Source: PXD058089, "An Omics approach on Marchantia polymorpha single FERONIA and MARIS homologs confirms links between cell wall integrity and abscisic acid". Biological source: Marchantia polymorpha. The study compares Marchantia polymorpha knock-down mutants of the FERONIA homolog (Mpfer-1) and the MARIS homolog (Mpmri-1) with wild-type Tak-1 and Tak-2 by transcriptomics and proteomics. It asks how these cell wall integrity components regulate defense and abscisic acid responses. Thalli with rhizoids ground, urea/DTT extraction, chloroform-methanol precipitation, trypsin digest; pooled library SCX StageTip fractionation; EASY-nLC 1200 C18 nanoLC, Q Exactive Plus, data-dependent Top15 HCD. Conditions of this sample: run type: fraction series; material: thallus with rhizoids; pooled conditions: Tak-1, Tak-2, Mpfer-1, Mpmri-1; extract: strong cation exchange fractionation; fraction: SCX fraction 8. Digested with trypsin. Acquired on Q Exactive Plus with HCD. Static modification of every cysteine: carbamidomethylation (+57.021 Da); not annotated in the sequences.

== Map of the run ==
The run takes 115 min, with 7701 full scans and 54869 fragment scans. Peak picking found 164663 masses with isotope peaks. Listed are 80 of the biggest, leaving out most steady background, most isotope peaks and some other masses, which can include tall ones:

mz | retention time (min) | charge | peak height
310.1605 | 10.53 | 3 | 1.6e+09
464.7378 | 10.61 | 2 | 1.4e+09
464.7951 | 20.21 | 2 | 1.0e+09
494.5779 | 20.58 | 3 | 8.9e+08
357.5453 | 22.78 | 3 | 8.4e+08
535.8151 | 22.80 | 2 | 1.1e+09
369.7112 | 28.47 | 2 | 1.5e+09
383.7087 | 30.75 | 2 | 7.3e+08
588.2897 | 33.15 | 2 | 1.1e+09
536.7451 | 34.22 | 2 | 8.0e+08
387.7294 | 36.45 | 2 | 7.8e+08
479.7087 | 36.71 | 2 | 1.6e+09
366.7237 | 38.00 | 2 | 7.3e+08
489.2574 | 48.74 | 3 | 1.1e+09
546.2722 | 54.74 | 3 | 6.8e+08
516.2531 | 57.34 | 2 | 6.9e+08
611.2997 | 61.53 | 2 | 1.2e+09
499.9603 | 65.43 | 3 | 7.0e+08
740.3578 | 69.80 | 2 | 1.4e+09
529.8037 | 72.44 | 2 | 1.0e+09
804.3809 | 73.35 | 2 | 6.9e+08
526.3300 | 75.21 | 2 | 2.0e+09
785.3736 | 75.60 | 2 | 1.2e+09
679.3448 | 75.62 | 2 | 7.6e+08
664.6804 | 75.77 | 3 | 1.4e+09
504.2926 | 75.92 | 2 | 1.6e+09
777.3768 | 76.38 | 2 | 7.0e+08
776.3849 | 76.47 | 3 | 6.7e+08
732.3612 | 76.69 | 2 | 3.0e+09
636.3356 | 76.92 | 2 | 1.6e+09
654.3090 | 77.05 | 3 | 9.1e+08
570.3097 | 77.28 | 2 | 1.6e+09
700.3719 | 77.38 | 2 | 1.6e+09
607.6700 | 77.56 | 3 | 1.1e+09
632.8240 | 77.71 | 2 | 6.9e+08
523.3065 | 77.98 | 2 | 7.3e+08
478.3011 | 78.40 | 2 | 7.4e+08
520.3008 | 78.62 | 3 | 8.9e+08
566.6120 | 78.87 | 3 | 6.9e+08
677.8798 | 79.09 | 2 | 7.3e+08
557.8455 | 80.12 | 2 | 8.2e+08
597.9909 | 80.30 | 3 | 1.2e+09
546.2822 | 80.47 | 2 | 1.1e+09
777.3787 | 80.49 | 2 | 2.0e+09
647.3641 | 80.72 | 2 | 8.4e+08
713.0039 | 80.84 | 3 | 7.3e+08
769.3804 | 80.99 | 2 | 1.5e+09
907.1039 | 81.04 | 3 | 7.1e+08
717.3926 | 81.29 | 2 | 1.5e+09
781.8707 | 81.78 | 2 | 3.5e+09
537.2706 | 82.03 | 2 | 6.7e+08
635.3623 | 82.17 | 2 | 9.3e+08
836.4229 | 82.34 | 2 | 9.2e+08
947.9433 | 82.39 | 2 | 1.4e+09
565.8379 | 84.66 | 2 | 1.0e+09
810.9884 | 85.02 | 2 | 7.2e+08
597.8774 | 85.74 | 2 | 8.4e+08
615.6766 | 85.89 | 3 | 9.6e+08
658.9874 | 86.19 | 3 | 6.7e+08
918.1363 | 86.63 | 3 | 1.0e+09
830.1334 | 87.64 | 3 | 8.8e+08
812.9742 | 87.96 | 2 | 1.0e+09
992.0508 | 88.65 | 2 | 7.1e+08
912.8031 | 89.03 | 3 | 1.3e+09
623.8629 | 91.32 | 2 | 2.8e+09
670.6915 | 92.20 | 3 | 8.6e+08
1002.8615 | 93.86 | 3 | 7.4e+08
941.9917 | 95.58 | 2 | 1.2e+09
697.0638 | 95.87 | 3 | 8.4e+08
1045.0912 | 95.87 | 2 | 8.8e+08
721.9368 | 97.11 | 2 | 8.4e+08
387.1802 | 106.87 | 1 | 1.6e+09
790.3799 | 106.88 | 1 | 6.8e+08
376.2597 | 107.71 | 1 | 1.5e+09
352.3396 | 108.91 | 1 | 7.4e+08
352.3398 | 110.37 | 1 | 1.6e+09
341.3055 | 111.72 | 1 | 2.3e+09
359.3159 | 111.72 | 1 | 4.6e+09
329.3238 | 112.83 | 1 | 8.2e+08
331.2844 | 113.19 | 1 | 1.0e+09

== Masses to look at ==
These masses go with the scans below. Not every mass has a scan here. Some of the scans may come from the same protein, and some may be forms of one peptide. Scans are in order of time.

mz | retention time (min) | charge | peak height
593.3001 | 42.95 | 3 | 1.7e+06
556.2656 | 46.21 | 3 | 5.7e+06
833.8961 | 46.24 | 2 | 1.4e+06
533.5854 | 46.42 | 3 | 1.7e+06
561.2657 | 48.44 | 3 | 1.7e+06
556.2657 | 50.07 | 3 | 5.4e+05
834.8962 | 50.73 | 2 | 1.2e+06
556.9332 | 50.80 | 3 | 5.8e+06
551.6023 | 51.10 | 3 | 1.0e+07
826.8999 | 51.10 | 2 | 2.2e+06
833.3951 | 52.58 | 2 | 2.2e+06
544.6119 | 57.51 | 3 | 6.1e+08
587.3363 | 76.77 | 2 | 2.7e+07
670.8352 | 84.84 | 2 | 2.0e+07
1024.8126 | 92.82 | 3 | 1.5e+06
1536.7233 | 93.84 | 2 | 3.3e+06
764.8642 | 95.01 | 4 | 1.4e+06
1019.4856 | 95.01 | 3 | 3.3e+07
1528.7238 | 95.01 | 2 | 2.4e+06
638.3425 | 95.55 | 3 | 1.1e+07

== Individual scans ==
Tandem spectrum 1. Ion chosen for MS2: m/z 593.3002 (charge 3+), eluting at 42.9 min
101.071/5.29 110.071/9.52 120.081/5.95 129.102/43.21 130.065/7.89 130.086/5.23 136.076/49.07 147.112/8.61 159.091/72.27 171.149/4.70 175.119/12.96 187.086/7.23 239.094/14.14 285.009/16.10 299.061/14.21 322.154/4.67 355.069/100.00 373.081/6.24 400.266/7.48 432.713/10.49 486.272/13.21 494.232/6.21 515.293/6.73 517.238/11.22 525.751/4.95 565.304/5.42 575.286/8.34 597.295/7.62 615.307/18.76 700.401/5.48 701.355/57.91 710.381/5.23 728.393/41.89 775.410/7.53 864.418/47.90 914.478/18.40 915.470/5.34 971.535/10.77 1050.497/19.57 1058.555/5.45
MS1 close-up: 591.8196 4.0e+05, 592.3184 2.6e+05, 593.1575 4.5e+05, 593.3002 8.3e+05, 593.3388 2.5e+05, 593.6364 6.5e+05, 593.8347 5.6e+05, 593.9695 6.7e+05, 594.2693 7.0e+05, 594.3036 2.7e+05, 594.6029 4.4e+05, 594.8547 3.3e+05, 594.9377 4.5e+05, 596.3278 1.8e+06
Peak identities: y1 147.112 | y3 400.266 | y4 515.293 | y6 701.355 | y7 864.418 | y7 2+ 432.713 | y8 1050.497 | y8 2+ 525.751 | b7 615.307 | b8 728.393 | b9 914.478 | y1-H2O 129.102 | y1-NH3 130.086 | y8-NH3 2+ 517.238 | b7-H2O 597.295 | b8-H2O 710.381 | a8 700.401 | imm Y 136.076 | imm W 159.091
Candidate: KGSAPSSIWYGEDRPK
Reliability: 0.90

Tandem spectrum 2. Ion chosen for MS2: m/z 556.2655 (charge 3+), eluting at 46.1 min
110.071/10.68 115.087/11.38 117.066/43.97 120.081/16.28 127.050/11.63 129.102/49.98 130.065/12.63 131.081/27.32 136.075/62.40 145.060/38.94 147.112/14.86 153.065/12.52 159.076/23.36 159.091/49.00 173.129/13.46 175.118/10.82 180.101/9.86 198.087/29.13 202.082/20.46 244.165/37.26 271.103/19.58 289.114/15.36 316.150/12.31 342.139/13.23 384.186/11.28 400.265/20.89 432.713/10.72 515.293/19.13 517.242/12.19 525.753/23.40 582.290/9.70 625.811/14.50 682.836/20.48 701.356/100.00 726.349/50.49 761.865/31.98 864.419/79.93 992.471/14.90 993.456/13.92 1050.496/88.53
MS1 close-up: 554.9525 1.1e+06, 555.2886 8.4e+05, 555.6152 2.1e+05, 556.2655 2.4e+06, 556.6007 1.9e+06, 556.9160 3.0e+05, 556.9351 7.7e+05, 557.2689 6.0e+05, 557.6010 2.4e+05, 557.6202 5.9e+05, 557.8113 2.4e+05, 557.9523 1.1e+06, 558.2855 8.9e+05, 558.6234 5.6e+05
Peak identities: y1 147.112 | y2 244.165 | y3 400.265 | y4 515.293 | y6 701.356 | y7 864.419 | y7 2+ 432.713 | y8 1050.496 | y8 2+ 525.753 | y9 2+ 582.290 | y10 2+ 625.811 | y11 2+ 682.836 | y12 2+ 726.349 | y13 2+ 761.865 | b2 145.060 | y1-H2O 129.102 | y8-NH3 2+ 517.242 | b2-H2O 127.050 | b3-H2O 198.087 | a2 117.066 | int. SA-CO 131.081 | int. SA 159.076 | int. SN 202.082 | int. SNS-H2O 271.103 | int. SNS 289.114 | imm Y 136.075 | imm W 159.091
Candidate: GSASNSIWYGEDRPK
Reliability: 0.99

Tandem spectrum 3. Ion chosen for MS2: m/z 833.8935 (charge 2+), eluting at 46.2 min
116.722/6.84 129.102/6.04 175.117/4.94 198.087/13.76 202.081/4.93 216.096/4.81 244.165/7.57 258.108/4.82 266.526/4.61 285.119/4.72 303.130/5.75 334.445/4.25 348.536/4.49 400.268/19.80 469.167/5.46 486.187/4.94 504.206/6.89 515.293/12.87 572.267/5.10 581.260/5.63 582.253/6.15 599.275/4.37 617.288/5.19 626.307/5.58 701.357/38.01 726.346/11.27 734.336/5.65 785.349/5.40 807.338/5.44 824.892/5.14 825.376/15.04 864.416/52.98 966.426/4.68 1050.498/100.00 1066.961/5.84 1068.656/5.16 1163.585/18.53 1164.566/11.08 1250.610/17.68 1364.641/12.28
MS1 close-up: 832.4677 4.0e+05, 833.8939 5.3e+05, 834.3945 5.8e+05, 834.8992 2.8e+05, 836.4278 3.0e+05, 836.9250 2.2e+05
The same neutral mass as scan 2, in a different charge state and at about the same time. Shared peaks include scan 2's y2, y3, y4, y6, y7, y8 and y12 2+.
Peak identities: y2 244.165 | y3 400.268 | y4 515.293 | y6 701.357 | y7 864.416 | y8 1050.498 | y9 1163.585 | y10 1250.610 | y11 1364.641 | y12 2+ 726.346 | b3 216.096 | b4 303.130 | b6 504.206 | b7 617.288 | b9 966.426 | y1-H2O 129.102 | b3-H2O 198.087 | b4-H2O 285.119 | b6-H2O 486.187 | b7-H2O 599.275 | b8-H2O 785.349 | precursor-H2O 2+ 824.892 | precursor-NH3 2+ 825.376 | int. SN 202.081
Candidate: GSASNSIWYGEDRPK
Reliability: 0.99

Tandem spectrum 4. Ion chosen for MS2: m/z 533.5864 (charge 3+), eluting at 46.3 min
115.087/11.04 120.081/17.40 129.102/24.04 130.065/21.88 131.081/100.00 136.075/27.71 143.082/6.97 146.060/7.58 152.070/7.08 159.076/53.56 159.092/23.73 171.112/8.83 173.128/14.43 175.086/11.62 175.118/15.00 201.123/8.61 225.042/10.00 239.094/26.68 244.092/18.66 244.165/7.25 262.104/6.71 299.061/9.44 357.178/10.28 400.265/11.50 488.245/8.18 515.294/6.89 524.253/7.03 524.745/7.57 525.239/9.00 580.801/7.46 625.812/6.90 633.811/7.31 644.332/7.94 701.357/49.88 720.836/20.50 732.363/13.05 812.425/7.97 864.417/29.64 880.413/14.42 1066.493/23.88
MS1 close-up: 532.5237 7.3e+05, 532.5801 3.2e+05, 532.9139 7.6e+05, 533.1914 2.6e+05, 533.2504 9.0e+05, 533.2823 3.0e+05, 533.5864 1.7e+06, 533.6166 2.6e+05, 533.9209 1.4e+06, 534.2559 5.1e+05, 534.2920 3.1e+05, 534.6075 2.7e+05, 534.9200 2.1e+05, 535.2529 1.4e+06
Peak identities: y2 244.165 | y3 400.265 | y4 515.294 | y5 644.332 | y6 701.357 | y7 864.417 | y8 1066.493 | y10 2+ 633.811 | y12 2+ 720.836 | b2 159.076 | y1-H2O 129.102 | y8-H2O 2+ 524.745 | y8-NH3 2+ 525.239 | a2 131.081 | int. SI-CO 173.128 | int. SI 201.123 | int. SSS-H2O 244.092 | int. SSS 262.104 | imm Y 136.075 | imm W 159.092
Candidate: SASSSIW[Oxidation]YGEDRPK
Reliability: 0.70

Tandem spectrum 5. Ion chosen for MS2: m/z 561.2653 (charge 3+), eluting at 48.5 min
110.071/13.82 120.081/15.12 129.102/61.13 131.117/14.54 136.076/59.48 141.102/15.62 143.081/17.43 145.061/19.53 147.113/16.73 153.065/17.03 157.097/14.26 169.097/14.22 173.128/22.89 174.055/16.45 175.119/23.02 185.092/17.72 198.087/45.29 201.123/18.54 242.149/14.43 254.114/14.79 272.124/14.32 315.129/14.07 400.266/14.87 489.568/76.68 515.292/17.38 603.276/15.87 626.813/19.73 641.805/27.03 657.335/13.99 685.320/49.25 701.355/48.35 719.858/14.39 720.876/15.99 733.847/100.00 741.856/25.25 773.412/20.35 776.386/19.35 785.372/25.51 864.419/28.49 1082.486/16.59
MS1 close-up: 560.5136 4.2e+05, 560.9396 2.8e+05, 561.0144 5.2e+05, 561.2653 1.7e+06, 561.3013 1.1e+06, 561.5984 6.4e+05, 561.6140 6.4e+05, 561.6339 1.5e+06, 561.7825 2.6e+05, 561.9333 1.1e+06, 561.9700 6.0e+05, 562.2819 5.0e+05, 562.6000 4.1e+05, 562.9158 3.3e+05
Relative to scan 1, the neutral mass is about 96.10 Da lighter. Recurring here: that scan's y1, y3, y4, y6 and y7.
Peak identities: y1 147.113 | y3 400.266 | y4 515.292 | y6 701.355 | y7 864.419 | y8 1082.486 | y10 2+ 641.805 | y11 2+ 685.320 | y12 2+ 733.847 | y12 3+ 489.568 | b2 145.061 | y1-H2O 129.102 | b3-H2O 198.087 | int. AP-CO 141.102 | int. PS-CO 157.097 | int. AP 169.097 | int. SI-CO 173.128 | int. PS 185.092 | int. SI 201.123 | int. PSS-H2O 254.114 | int. PSS 272.124 | int. PSSIW[Dioxidation] 603.276 | imm Y 136.076
Candidate: GSAPSSIW[Dioxidation]YGEDRPK
Reliability: 0.90

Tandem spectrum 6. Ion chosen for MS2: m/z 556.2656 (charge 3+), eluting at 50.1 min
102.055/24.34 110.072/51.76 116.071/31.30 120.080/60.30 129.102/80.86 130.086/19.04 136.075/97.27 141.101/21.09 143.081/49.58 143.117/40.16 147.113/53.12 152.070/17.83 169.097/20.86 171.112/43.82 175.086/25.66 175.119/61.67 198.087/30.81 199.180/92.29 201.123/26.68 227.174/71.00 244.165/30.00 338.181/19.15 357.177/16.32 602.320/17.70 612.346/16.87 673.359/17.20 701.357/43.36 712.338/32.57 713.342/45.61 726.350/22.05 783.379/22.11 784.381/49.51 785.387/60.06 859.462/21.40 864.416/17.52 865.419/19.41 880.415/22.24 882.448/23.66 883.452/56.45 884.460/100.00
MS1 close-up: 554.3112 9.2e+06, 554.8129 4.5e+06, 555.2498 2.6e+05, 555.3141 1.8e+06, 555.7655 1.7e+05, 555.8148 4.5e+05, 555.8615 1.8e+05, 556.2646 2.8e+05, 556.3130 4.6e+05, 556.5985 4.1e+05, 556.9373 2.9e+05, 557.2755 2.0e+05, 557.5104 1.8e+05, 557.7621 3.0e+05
The same precursor as scan 2, but 4 min later. The peaks in common include that scan's y1, y2, y6, y7 and y12 2+.
Peak identities: y1 147.113 | y2 244.165 | y6 701.357 | y7 864.416 | y12 2+ 726.350 | y1-H2O 129.102 | y1-NH3 130.086 | b3-H2O 198.087 | imm E 102.055 | imm Y 136.075 | y7 isotope 865.419
Candidate: GSASNSIWYGEDRPK
Reliability: 0.90

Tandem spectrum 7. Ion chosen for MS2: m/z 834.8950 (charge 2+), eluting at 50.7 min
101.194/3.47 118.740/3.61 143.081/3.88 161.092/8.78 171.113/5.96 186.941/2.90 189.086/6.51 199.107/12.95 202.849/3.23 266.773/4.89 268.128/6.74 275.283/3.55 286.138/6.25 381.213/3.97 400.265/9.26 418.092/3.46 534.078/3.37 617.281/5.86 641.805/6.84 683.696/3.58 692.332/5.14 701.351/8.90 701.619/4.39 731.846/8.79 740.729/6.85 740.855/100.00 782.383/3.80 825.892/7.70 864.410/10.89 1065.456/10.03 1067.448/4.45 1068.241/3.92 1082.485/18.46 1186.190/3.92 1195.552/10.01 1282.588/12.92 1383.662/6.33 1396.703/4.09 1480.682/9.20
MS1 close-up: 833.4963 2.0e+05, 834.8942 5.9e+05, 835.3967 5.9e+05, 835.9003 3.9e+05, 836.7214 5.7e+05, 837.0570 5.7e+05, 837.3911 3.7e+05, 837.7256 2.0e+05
Peak identities: y3 400.265 | y6 701.351 | y7 864.410 | y8 1082.485 | y9 1195.552 | y10 1282.588 | y10 2+ 641.805 | y11 1383.662 | y11 2+ 692.332 | y12 1480.682 | y12 2+ 740.855 | b2 189.086 | b3 286.138 | y8-NH3 1065.456 | y12-H2O 2+ 731.846 | y13-H2O 2+ 782.383 | b3-H2O 268.128 | a2 161.092 | precursor-H2O 2+ 825.892 | int. TP-CO 171.113 | int. TP 199.107
Candidate: STPTSIW[Dioxidation]YGEDRPK
Reliability: 0.90

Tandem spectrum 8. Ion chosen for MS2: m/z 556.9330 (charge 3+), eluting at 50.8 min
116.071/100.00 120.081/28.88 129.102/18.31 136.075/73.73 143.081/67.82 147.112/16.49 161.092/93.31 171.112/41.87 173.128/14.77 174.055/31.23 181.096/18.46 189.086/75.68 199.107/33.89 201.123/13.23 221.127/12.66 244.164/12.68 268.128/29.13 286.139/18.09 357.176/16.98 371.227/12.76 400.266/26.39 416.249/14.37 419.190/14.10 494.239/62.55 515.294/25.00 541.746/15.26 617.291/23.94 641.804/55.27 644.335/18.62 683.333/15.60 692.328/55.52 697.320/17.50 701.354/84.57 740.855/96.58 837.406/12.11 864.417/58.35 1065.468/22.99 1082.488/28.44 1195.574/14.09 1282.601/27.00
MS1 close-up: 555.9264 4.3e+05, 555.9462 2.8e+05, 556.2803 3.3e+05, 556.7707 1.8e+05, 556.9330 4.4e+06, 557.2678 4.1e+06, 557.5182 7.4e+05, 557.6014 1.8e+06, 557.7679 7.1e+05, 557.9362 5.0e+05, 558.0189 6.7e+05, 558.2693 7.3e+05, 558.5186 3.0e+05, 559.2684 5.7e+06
The same neutral mass as scan 7, at another charge and at about the same time. Shared peaks include scan 7's y6, y7, y8, y9, y10, y10 2+, y11 2+ and y12 2+.
Peak identities: y1 147.112 | y2 244.164 | y3 400.266 | y4 515.294 | y5 644.335 | y6 701.354 | y7 864.417 | y8 1082.488 | y8 2+ 541.746 | y9 1195.574 | y10 1282.601 | y10 2+ 641.804 | y11 2+ 692.328 | y12 2+ 740.855 | y12 3+ 494.239 | b2 189.086 | b3 286.139 | y1-H2O 129.102 | y8-NH3 1065.468 | b3-H2O 268.128 | a2 161.092 | int. TP-CO 171.112 | int. SI-CO 173.128 | int. TP-H2O 181.096 | int. TP 199.107 | int. SI 201.123 | int. SIW[Dioxidation] 419.190 | int. PTSIW[Dioxidation] 617.291 | imm Y 136.075
Candidate: STPTSIW[Dioxidation]YGEDRPK
Reliability: 0.90

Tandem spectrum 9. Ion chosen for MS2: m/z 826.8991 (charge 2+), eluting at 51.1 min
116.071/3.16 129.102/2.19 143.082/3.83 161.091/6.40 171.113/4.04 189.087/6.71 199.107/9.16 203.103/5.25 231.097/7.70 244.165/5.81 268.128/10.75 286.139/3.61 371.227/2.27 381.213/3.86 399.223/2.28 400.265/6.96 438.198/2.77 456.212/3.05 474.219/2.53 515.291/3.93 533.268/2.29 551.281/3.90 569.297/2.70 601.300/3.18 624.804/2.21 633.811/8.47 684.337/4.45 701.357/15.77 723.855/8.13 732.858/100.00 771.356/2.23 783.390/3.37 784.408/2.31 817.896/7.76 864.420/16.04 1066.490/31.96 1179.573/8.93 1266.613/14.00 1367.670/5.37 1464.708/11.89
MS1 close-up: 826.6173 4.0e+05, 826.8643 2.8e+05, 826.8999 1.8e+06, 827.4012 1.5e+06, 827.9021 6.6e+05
Relative to scan 7, the neutral mass is about 15.99 Da lighter. Recurring here: that scan's b2, b3, y3, y6 and y7. Moved by the same mass, divided by the ion's charge: that scan's y8 to 1066.490, y9 to 1179.573, y10 to 1266.613, y10 2+ to 633.811, y11 to 1367.670.
Peak identities: y2 244.165 | y3 400.265 | y4 515.291 | y6 701.357 | y7 864.420 | y8 1066.490 | y9 1179.573 | y10 1266.613 | y10 2+ 633.811 | y11 1367.670 | y11 2+ 684.337 | y12 1464.708 | y12 2+ 732.858 | y13 2+ 783.390 | b2 189.087 | b3 286.139 | b5 474.219 | y1-H2O 129.102 | y10-H2O 2+ 624.804 | y12-H2O 2+ 723.855 | b3-H2O 268.128 | b5-H2O 456.212 | b6-H2O 569.297 | b7-H2O 771.356 | a2 161.091 | precursor-H2O 2+ 817.896 | int. TP-CO 171.113 | int. TP 199.107 | int. PTSI 399.223 | int. PTSIW[Oxidation] 601.300
Candidate: STPTSIW[Oxidation]YGEDRPK
Reliability: 0.90

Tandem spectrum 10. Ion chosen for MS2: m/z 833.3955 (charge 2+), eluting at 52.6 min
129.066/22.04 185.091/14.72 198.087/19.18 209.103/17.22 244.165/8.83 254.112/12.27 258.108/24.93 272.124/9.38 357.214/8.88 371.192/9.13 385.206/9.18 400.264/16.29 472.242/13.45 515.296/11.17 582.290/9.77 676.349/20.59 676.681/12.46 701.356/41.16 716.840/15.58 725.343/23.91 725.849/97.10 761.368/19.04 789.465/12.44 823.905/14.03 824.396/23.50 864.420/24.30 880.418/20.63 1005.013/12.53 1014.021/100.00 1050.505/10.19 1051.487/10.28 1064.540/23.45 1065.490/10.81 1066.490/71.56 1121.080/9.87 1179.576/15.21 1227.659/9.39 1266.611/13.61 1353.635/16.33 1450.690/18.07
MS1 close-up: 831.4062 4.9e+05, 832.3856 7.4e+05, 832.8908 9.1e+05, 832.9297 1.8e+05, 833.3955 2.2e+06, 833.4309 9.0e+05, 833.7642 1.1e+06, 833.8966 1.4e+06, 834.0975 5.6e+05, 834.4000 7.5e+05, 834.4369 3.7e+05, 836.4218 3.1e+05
Against scan 5, the neutral mass is about 16.00 Da lighter. The peaks in common include scan 5's y3, y4, y6 and y7. Moved by the same mass, divided by the ion's charge: scan 5's y8 to 1066.490, y12 2+ to 725.849.
Peak identities: y2 244.165 | y3 400.264 | y4 515.296 | y6 701.356 | y7 864.420 | y8 1066.490 | y9 1179.576 | y10 1266.611 | y11 1353.635 | y12 1450.690 | y12 2+ 725.849 | y13 2+ 761.368 | y12-H2O 2+ 716.840 | b3-H2O 198.087 | b7-H2O 582.290 | precursor-H2O 2+ 824.396 | int. PS 185.091 | int. PSS-H2O 254.112 | int. PSS 272.124 | int. PSSI 385.206
Candidate: GSAPSSIW[Oxidation]YGEDRPK
Reliability: 0.75

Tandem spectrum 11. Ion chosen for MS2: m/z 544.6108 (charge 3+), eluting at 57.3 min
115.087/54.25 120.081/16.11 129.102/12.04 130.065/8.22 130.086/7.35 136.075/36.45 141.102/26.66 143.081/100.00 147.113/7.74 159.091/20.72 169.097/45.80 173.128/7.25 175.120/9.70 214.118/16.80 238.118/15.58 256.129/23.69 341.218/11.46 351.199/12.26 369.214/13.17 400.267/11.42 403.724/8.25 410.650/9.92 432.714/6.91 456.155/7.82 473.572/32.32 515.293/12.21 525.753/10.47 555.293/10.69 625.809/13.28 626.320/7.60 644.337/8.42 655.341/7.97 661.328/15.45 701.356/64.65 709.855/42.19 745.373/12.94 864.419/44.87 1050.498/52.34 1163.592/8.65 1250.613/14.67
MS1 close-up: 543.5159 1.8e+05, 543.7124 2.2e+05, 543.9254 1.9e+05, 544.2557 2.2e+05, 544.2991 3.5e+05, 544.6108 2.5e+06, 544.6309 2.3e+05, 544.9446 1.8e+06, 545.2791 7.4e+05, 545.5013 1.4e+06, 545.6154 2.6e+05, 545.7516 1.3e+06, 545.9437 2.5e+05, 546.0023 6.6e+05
Peak identities: y1 147.113 | y3 400.267 | y4 515.293 | y5 644.337 | y6 701.356 | y7 864.419 | y7 2+ 432.714 | y8 1050.498 | y8 2+ 525.753 | y9 1163.592 | y10 1250.613 | y10 2+ 625.809 | y11 2+ 661.328 | y12 2+ 709.855 | y12 3+ 473.572 | y13 2+ 745.373 | b2 143.081 | b3 214.118 | y1-H2O 129.102 | y1-NH3 130.086 | y5-H2O 626.320 | a2 115.087 | int. AP-CO 141.102 | int. AP 169.097 | int. PAS-H2O 238.118 | int. PAS 256.129 | int. PASI 369.214 | int. PASIW 555.293 | imm Y 136.075 | imm W 159.091
Candidate: AAAPASIWYGEDRPK
Reliability: 0.99

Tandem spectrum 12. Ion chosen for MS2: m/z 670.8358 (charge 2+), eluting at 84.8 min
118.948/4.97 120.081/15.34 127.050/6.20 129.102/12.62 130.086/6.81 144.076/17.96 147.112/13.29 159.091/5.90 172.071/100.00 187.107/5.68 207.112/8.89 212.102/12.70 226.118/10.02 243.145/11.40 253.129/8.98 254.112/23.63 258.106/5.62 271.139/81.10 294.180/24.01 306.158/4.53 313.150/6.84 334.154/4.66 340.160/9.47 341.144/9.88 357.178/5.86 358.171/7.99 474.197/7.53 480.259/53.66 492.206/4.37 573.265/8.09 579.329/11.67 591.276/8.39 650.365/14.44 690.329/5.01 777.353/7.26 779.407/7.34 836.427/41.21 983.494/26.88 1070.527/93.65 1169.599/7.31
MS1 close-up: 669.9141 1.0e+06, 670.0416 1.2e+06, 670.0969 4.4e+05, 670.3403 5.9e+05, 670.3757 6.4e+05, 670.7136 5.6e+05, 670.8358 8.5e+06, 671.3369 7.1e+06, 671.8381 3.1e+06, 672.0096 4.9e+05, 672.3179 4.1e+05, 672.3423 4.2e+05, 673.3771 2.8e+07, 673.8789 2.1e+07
Peak identities: y1 147.112 | y2 294.180 | y3 480.259 | y4 579.329 | y5 650.365 | y6 779.407 | y7 836.427 | y8 983.494 | y9 1070.527 | y10 1169.599 | b2 172.071 | b3 271.139 | b4 358.171 | y1-H2O 129.102 | y1-NH3 130.086 | b3-H2O 253.129 | b3-NH3 254.112 | b4-H2O 340.160 | b4-NH3 341.144 | a2 144.076 | a3 243.145 | int. VS 187.107 | int. GEA 258.106 | int. WF-CO 306.158 | int. WF 334.154 | int. GEAV 357.178 | imm F 120.081 | imm W 159.091
Candidate: NGVSFGEAVWFK
Reliability: 0.99

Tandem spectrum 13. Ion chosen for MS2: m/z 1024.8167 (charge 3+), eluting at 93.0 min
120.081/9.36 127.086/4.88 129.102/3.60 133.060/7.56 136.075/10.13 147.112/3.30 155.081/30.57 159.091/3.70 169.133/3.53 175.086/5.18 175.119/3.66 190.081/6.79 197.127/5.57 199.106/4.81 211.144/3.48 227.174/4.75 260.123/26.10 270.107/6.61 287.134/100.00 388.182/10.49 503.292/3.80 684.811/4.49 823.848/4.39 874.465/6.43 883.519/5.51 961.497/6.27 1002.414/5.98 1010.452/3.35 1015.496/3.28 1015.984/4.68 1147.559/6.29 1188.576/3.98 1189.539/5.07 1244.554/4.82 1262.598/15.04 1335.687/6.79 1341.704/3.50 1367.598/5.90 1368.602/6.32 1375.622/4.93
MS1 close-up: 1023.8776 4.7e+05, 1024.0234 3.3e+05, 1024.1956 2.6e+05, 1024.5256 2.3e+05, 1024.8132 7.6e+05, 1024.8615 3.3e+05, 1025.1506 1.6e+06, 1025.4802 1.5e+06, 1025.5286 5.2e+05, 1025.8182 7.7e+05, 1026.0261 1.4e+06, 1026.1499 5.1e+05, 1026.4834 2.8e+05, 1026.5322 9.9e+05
Peak identities: y3 260.123 | b2 155.081 | b11 1147.559 | b12 1262.598 | y10-H2O 1010.452 | a2 127.086 | int. ATN 287.134 | imm F 120.081 | imm Y 136.075 | imm W 159.091
Candidate: GPIENLSDHLADPTVNNAWAYATNFTPGS
Reliability: 0.60

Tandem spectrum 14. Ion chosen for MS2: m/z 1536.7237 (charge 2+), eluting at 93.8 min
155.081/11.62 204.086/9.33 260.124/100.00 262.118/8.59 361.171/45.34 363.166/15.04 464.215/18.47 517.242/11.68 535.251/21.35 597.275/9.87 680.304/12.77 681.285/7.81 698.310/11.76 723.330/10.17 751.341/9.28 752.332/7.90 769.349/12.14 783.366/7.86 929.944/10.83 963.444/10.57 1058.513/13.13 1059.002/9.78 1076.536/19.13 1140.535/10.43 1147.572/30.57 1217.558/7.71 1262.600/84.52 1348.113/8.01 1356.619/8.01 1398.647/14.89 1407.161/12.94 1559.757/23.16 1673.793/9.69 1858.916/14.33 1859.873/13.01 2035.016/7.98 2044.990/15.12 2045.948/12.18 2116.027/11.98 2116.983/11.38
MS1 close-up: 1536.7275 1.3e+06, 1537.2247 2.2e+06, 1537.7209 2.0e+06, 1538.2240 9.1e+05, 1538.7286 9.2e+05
Peak identities: y3 260.124 | y4 361.171 | y7 723.330 | b2 155.081 | b9 963.444 | b10 1076.536 | b11 1147.572 | b12 1262.600 | b15 1559.757 | b16 1673.793 | b18 1858.916 | b18 2+ 929.944 | b19 2044.990 | b20 2116.027 | b20 2+ 1058.513 | b25 2+ 1356.619 | b26 2+ 1407.161 | b23-NH3 2+ 1217.558 | b25-NH3 2+ 1348.113 | b26-NH3 2+ 1398.647 | int. NF 262.118 | int. TNF 363.166 | int. TNFT 464.215
Candidate: GPIENLSDHLADPTVNNAWAYATNFTPGS
Reliability: 0.90

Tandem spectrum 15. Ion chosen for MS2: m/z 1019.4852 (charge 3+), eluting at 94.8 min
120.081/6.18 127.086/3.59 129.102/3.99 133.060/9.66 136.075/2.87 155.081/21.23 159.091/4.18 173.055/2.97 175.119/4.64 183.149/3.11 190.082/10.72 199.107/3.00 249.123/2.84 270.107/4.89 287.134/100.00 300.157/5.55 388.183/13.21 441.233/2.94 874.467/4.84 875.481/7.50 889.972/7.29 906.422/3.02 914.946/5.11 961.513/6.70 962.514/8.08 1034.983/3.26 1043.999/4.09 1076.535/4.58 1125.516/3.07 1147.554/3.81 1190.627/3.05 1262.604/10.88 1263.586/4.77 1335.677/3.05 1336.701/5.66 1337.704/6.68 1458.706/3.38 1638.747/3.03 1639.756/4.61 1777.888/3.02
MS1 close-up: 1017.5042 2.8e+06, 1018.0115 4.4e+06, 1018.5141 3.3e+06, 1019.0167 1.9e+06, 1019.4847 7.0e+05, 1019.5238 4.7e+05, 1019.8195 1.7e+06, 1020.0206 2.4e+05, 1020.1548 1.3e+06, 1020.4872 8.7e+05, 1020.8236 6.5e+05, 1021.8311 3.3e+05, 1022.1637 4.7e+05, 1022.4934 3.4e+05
Peak identities: y1 133.060 | y2 190.082 | y3 287.134 | y4 388.183 | b2 155.081 | b10 1076.535 | b11 1147.554 | b12 1262.604 | b14 1458.706 | b18 2+ 914.946 | y2-NH3 173.055 | y3-NH3 270.107 | b18-NH3 2+ 906.422 | b20-NH3 2+ 1034.983 | a2 127.086 | int. TP 199.107 | int. TF 249.123 | int. LAD 300.157 | imm F 120.081 | imm Y 136.075 | imm W 159.091
Candidate: GPIENLSDHLADPVANNAWAYATTFTPGN
Reliability: 0.90

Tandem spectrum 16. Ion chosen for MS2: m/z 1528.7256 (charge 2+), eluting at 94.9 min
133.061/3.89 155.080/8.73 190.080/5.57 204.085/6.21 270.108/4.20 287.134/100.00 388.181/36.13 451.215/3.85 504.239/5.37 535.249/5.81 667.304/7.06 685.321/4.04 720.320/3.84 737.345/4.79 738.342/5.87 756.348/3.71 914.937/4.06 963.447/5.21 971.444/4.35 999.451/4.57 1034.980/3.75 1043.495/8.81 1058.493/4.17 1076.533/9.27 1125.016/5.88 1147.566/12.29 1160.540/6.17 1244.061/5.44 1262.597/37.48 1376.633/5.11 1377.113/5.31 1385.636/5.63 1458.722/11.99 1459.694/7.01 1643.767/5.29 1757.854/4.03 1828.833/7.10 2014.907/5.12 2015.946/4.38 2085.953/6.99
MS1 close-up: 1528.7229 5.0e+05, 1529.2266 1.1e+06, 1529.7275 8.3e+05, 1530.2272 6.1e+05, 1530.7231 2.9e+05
Same neutral mass as scan 15, at another charge and at about the same time. Recurring here: scan 15's b11, b12, b14, b18 2+, y1, y2, y3 and y4.
Peak identities: y1 133.061 | y2 190.080 | y3 287.134 | y4 388.181 | y5 535.249 | y7 737.345 | y9 971.444 | b2 155.080 | b9 963.447 | b10 1076.533 | b11 1147.566 | b12 1262.597 | b14 1458.722 | b17 1757.854 | b18 2+ 914.937 | b20 2+ 1043.495 | b21 2+ 1125.016 | b22 2+ 1160.540 | b26 2+ 1385.636 | y3-NH3 270.108 | y7-NH3 720.320 | b20-NH3 2+ 1034.980 | b26-H2O 2+ 1376.633 | int. TTFT 451.215
Candidate: GPIENLSDHLADPVANNAWAYATTFTPGN
Reliability: 0.99

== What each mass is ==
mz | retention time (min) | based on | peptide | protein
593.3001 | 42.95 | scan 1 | KGSAPSSIWYGEDRPK | a variant or close relative of Chlorophyll a-b binding protein, chloroplastic (A0A176VFH4)
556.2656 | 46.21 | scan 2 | GSASNSIWYGEDRPK | a variant or close relative of Chlorophyll a-b binding protein, chloroplastic (A0A176VFH4)
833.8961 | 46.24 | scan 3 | GSASNSIWYGEDRPK | a variant or close relative of Chlorophyll a-b binding protein, chloroplastic (A0A176VFH4)
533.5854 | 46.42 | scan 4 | SASSSIW[Oxidation]YGEDRPK (uncertain) | a variant or close relative of Chlorophyll a-b binding protein, chloroplastic (A0A176VFH4), if the peptide is right
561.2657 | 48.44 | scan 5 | GSAPSSIW[Dioxidation]YGEDRPK | a variant or close relative of Chlorophyll a-b binding protein, chloroplastic (A0A176VFH4)
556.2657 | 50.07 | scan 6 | GSASNSIWYGEDRPK | a variant or close relative of Chlorophyll a-b binding protein, chloroplastic (A0A176VFH4)
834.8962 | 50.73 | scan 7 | STPTSIW[Dioxidation]YGEDRPK | a variant or close relative of Chlorophyll a-b binding protein, chloroplastic (A0A176VFH4)
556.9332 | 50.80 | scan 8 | STPTSIW[Dioxidation]YGEDRPK | a variant or close relative of Chlorophyll a-b binding protein, chloroplastic (A0A176VFH4)
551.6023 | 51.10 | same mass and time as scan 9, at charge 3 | STPTSIW[Oxidation]YGEDRPK | a variant or close relative of Chlorophyll a-b binding protein, chloroplastic (A0A176VFH4)
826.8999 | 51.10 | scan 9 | STPTSIW[Oxidation]YGEDRPK | a variant or close relative of Chlorophyll a-b binding protein, chloroplastic (A0A176VFH4)
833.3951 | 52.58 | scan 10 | GSAPSSIW[Oxidation]YGEDRPK (uncertain) | a variant or close relative of Chlorophyll a-b binding protein, chloroplastic (A0A176VFH4), if the peptide is right
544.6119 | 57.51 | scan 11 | AAAPASIWYGEDRPK | a variant or close relative of Chlorophyll a-b binding protein, chloroplastic (A0A176VFH4)
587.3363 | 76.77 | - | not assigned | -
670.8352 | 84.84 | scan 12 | NGVSFGEAVWFK | a variant or close relative of Chlorophyll a-b binding protein, chloroplastic (A0A176VFH4)
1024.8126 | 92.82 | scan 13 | GPIENLSDHLADPTVNNAWAYATNFTPGS (uncertain) | a variant or close relative of Chlorophyll a-b binding protein, chloroplastic (A0A176VFH4), if the peptide is right
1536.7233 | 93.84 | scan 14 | GPIENLSDHLADPTVNNAWAYATNFTPGS | a variant or close relative of Chlorophyll a-b binding protein, chloroplastic (A0A176VFH4)
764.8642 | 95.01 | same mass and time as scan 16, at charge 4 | GPIENLSDHLADPVANNAWAYATTFTPGN | a variant or close relative of Chlorophyll a-b binding protein, chloroplastic (A0A176VFH4)
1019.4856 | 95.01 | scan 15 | GPIENLSDHLADPVANNAWAYATTFTPGN | a variant or close relative of Chlorophyll a-b binding protein, chloroplastic (A0A176VFH4)
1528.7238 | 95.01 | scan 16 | GPIENLSDHLADPVANNAWAYATTFTPGN | a variant or close relative of Chlorophyll a-b binding protein, chloroplastic (A0A176VFH4)
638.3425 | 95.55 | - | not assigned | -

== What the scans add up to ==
- Scans 1, 2, 3, 5, 6, 7, 8, 9, 11, 12, 14, 15 and 16: 8 peptides of Chlorophyll a-b binding protein, chloroplastic (AXG93_2839s1570, A0A176VFH4) or of its close relatives. Scans 4, 10 and 13 may belong here too.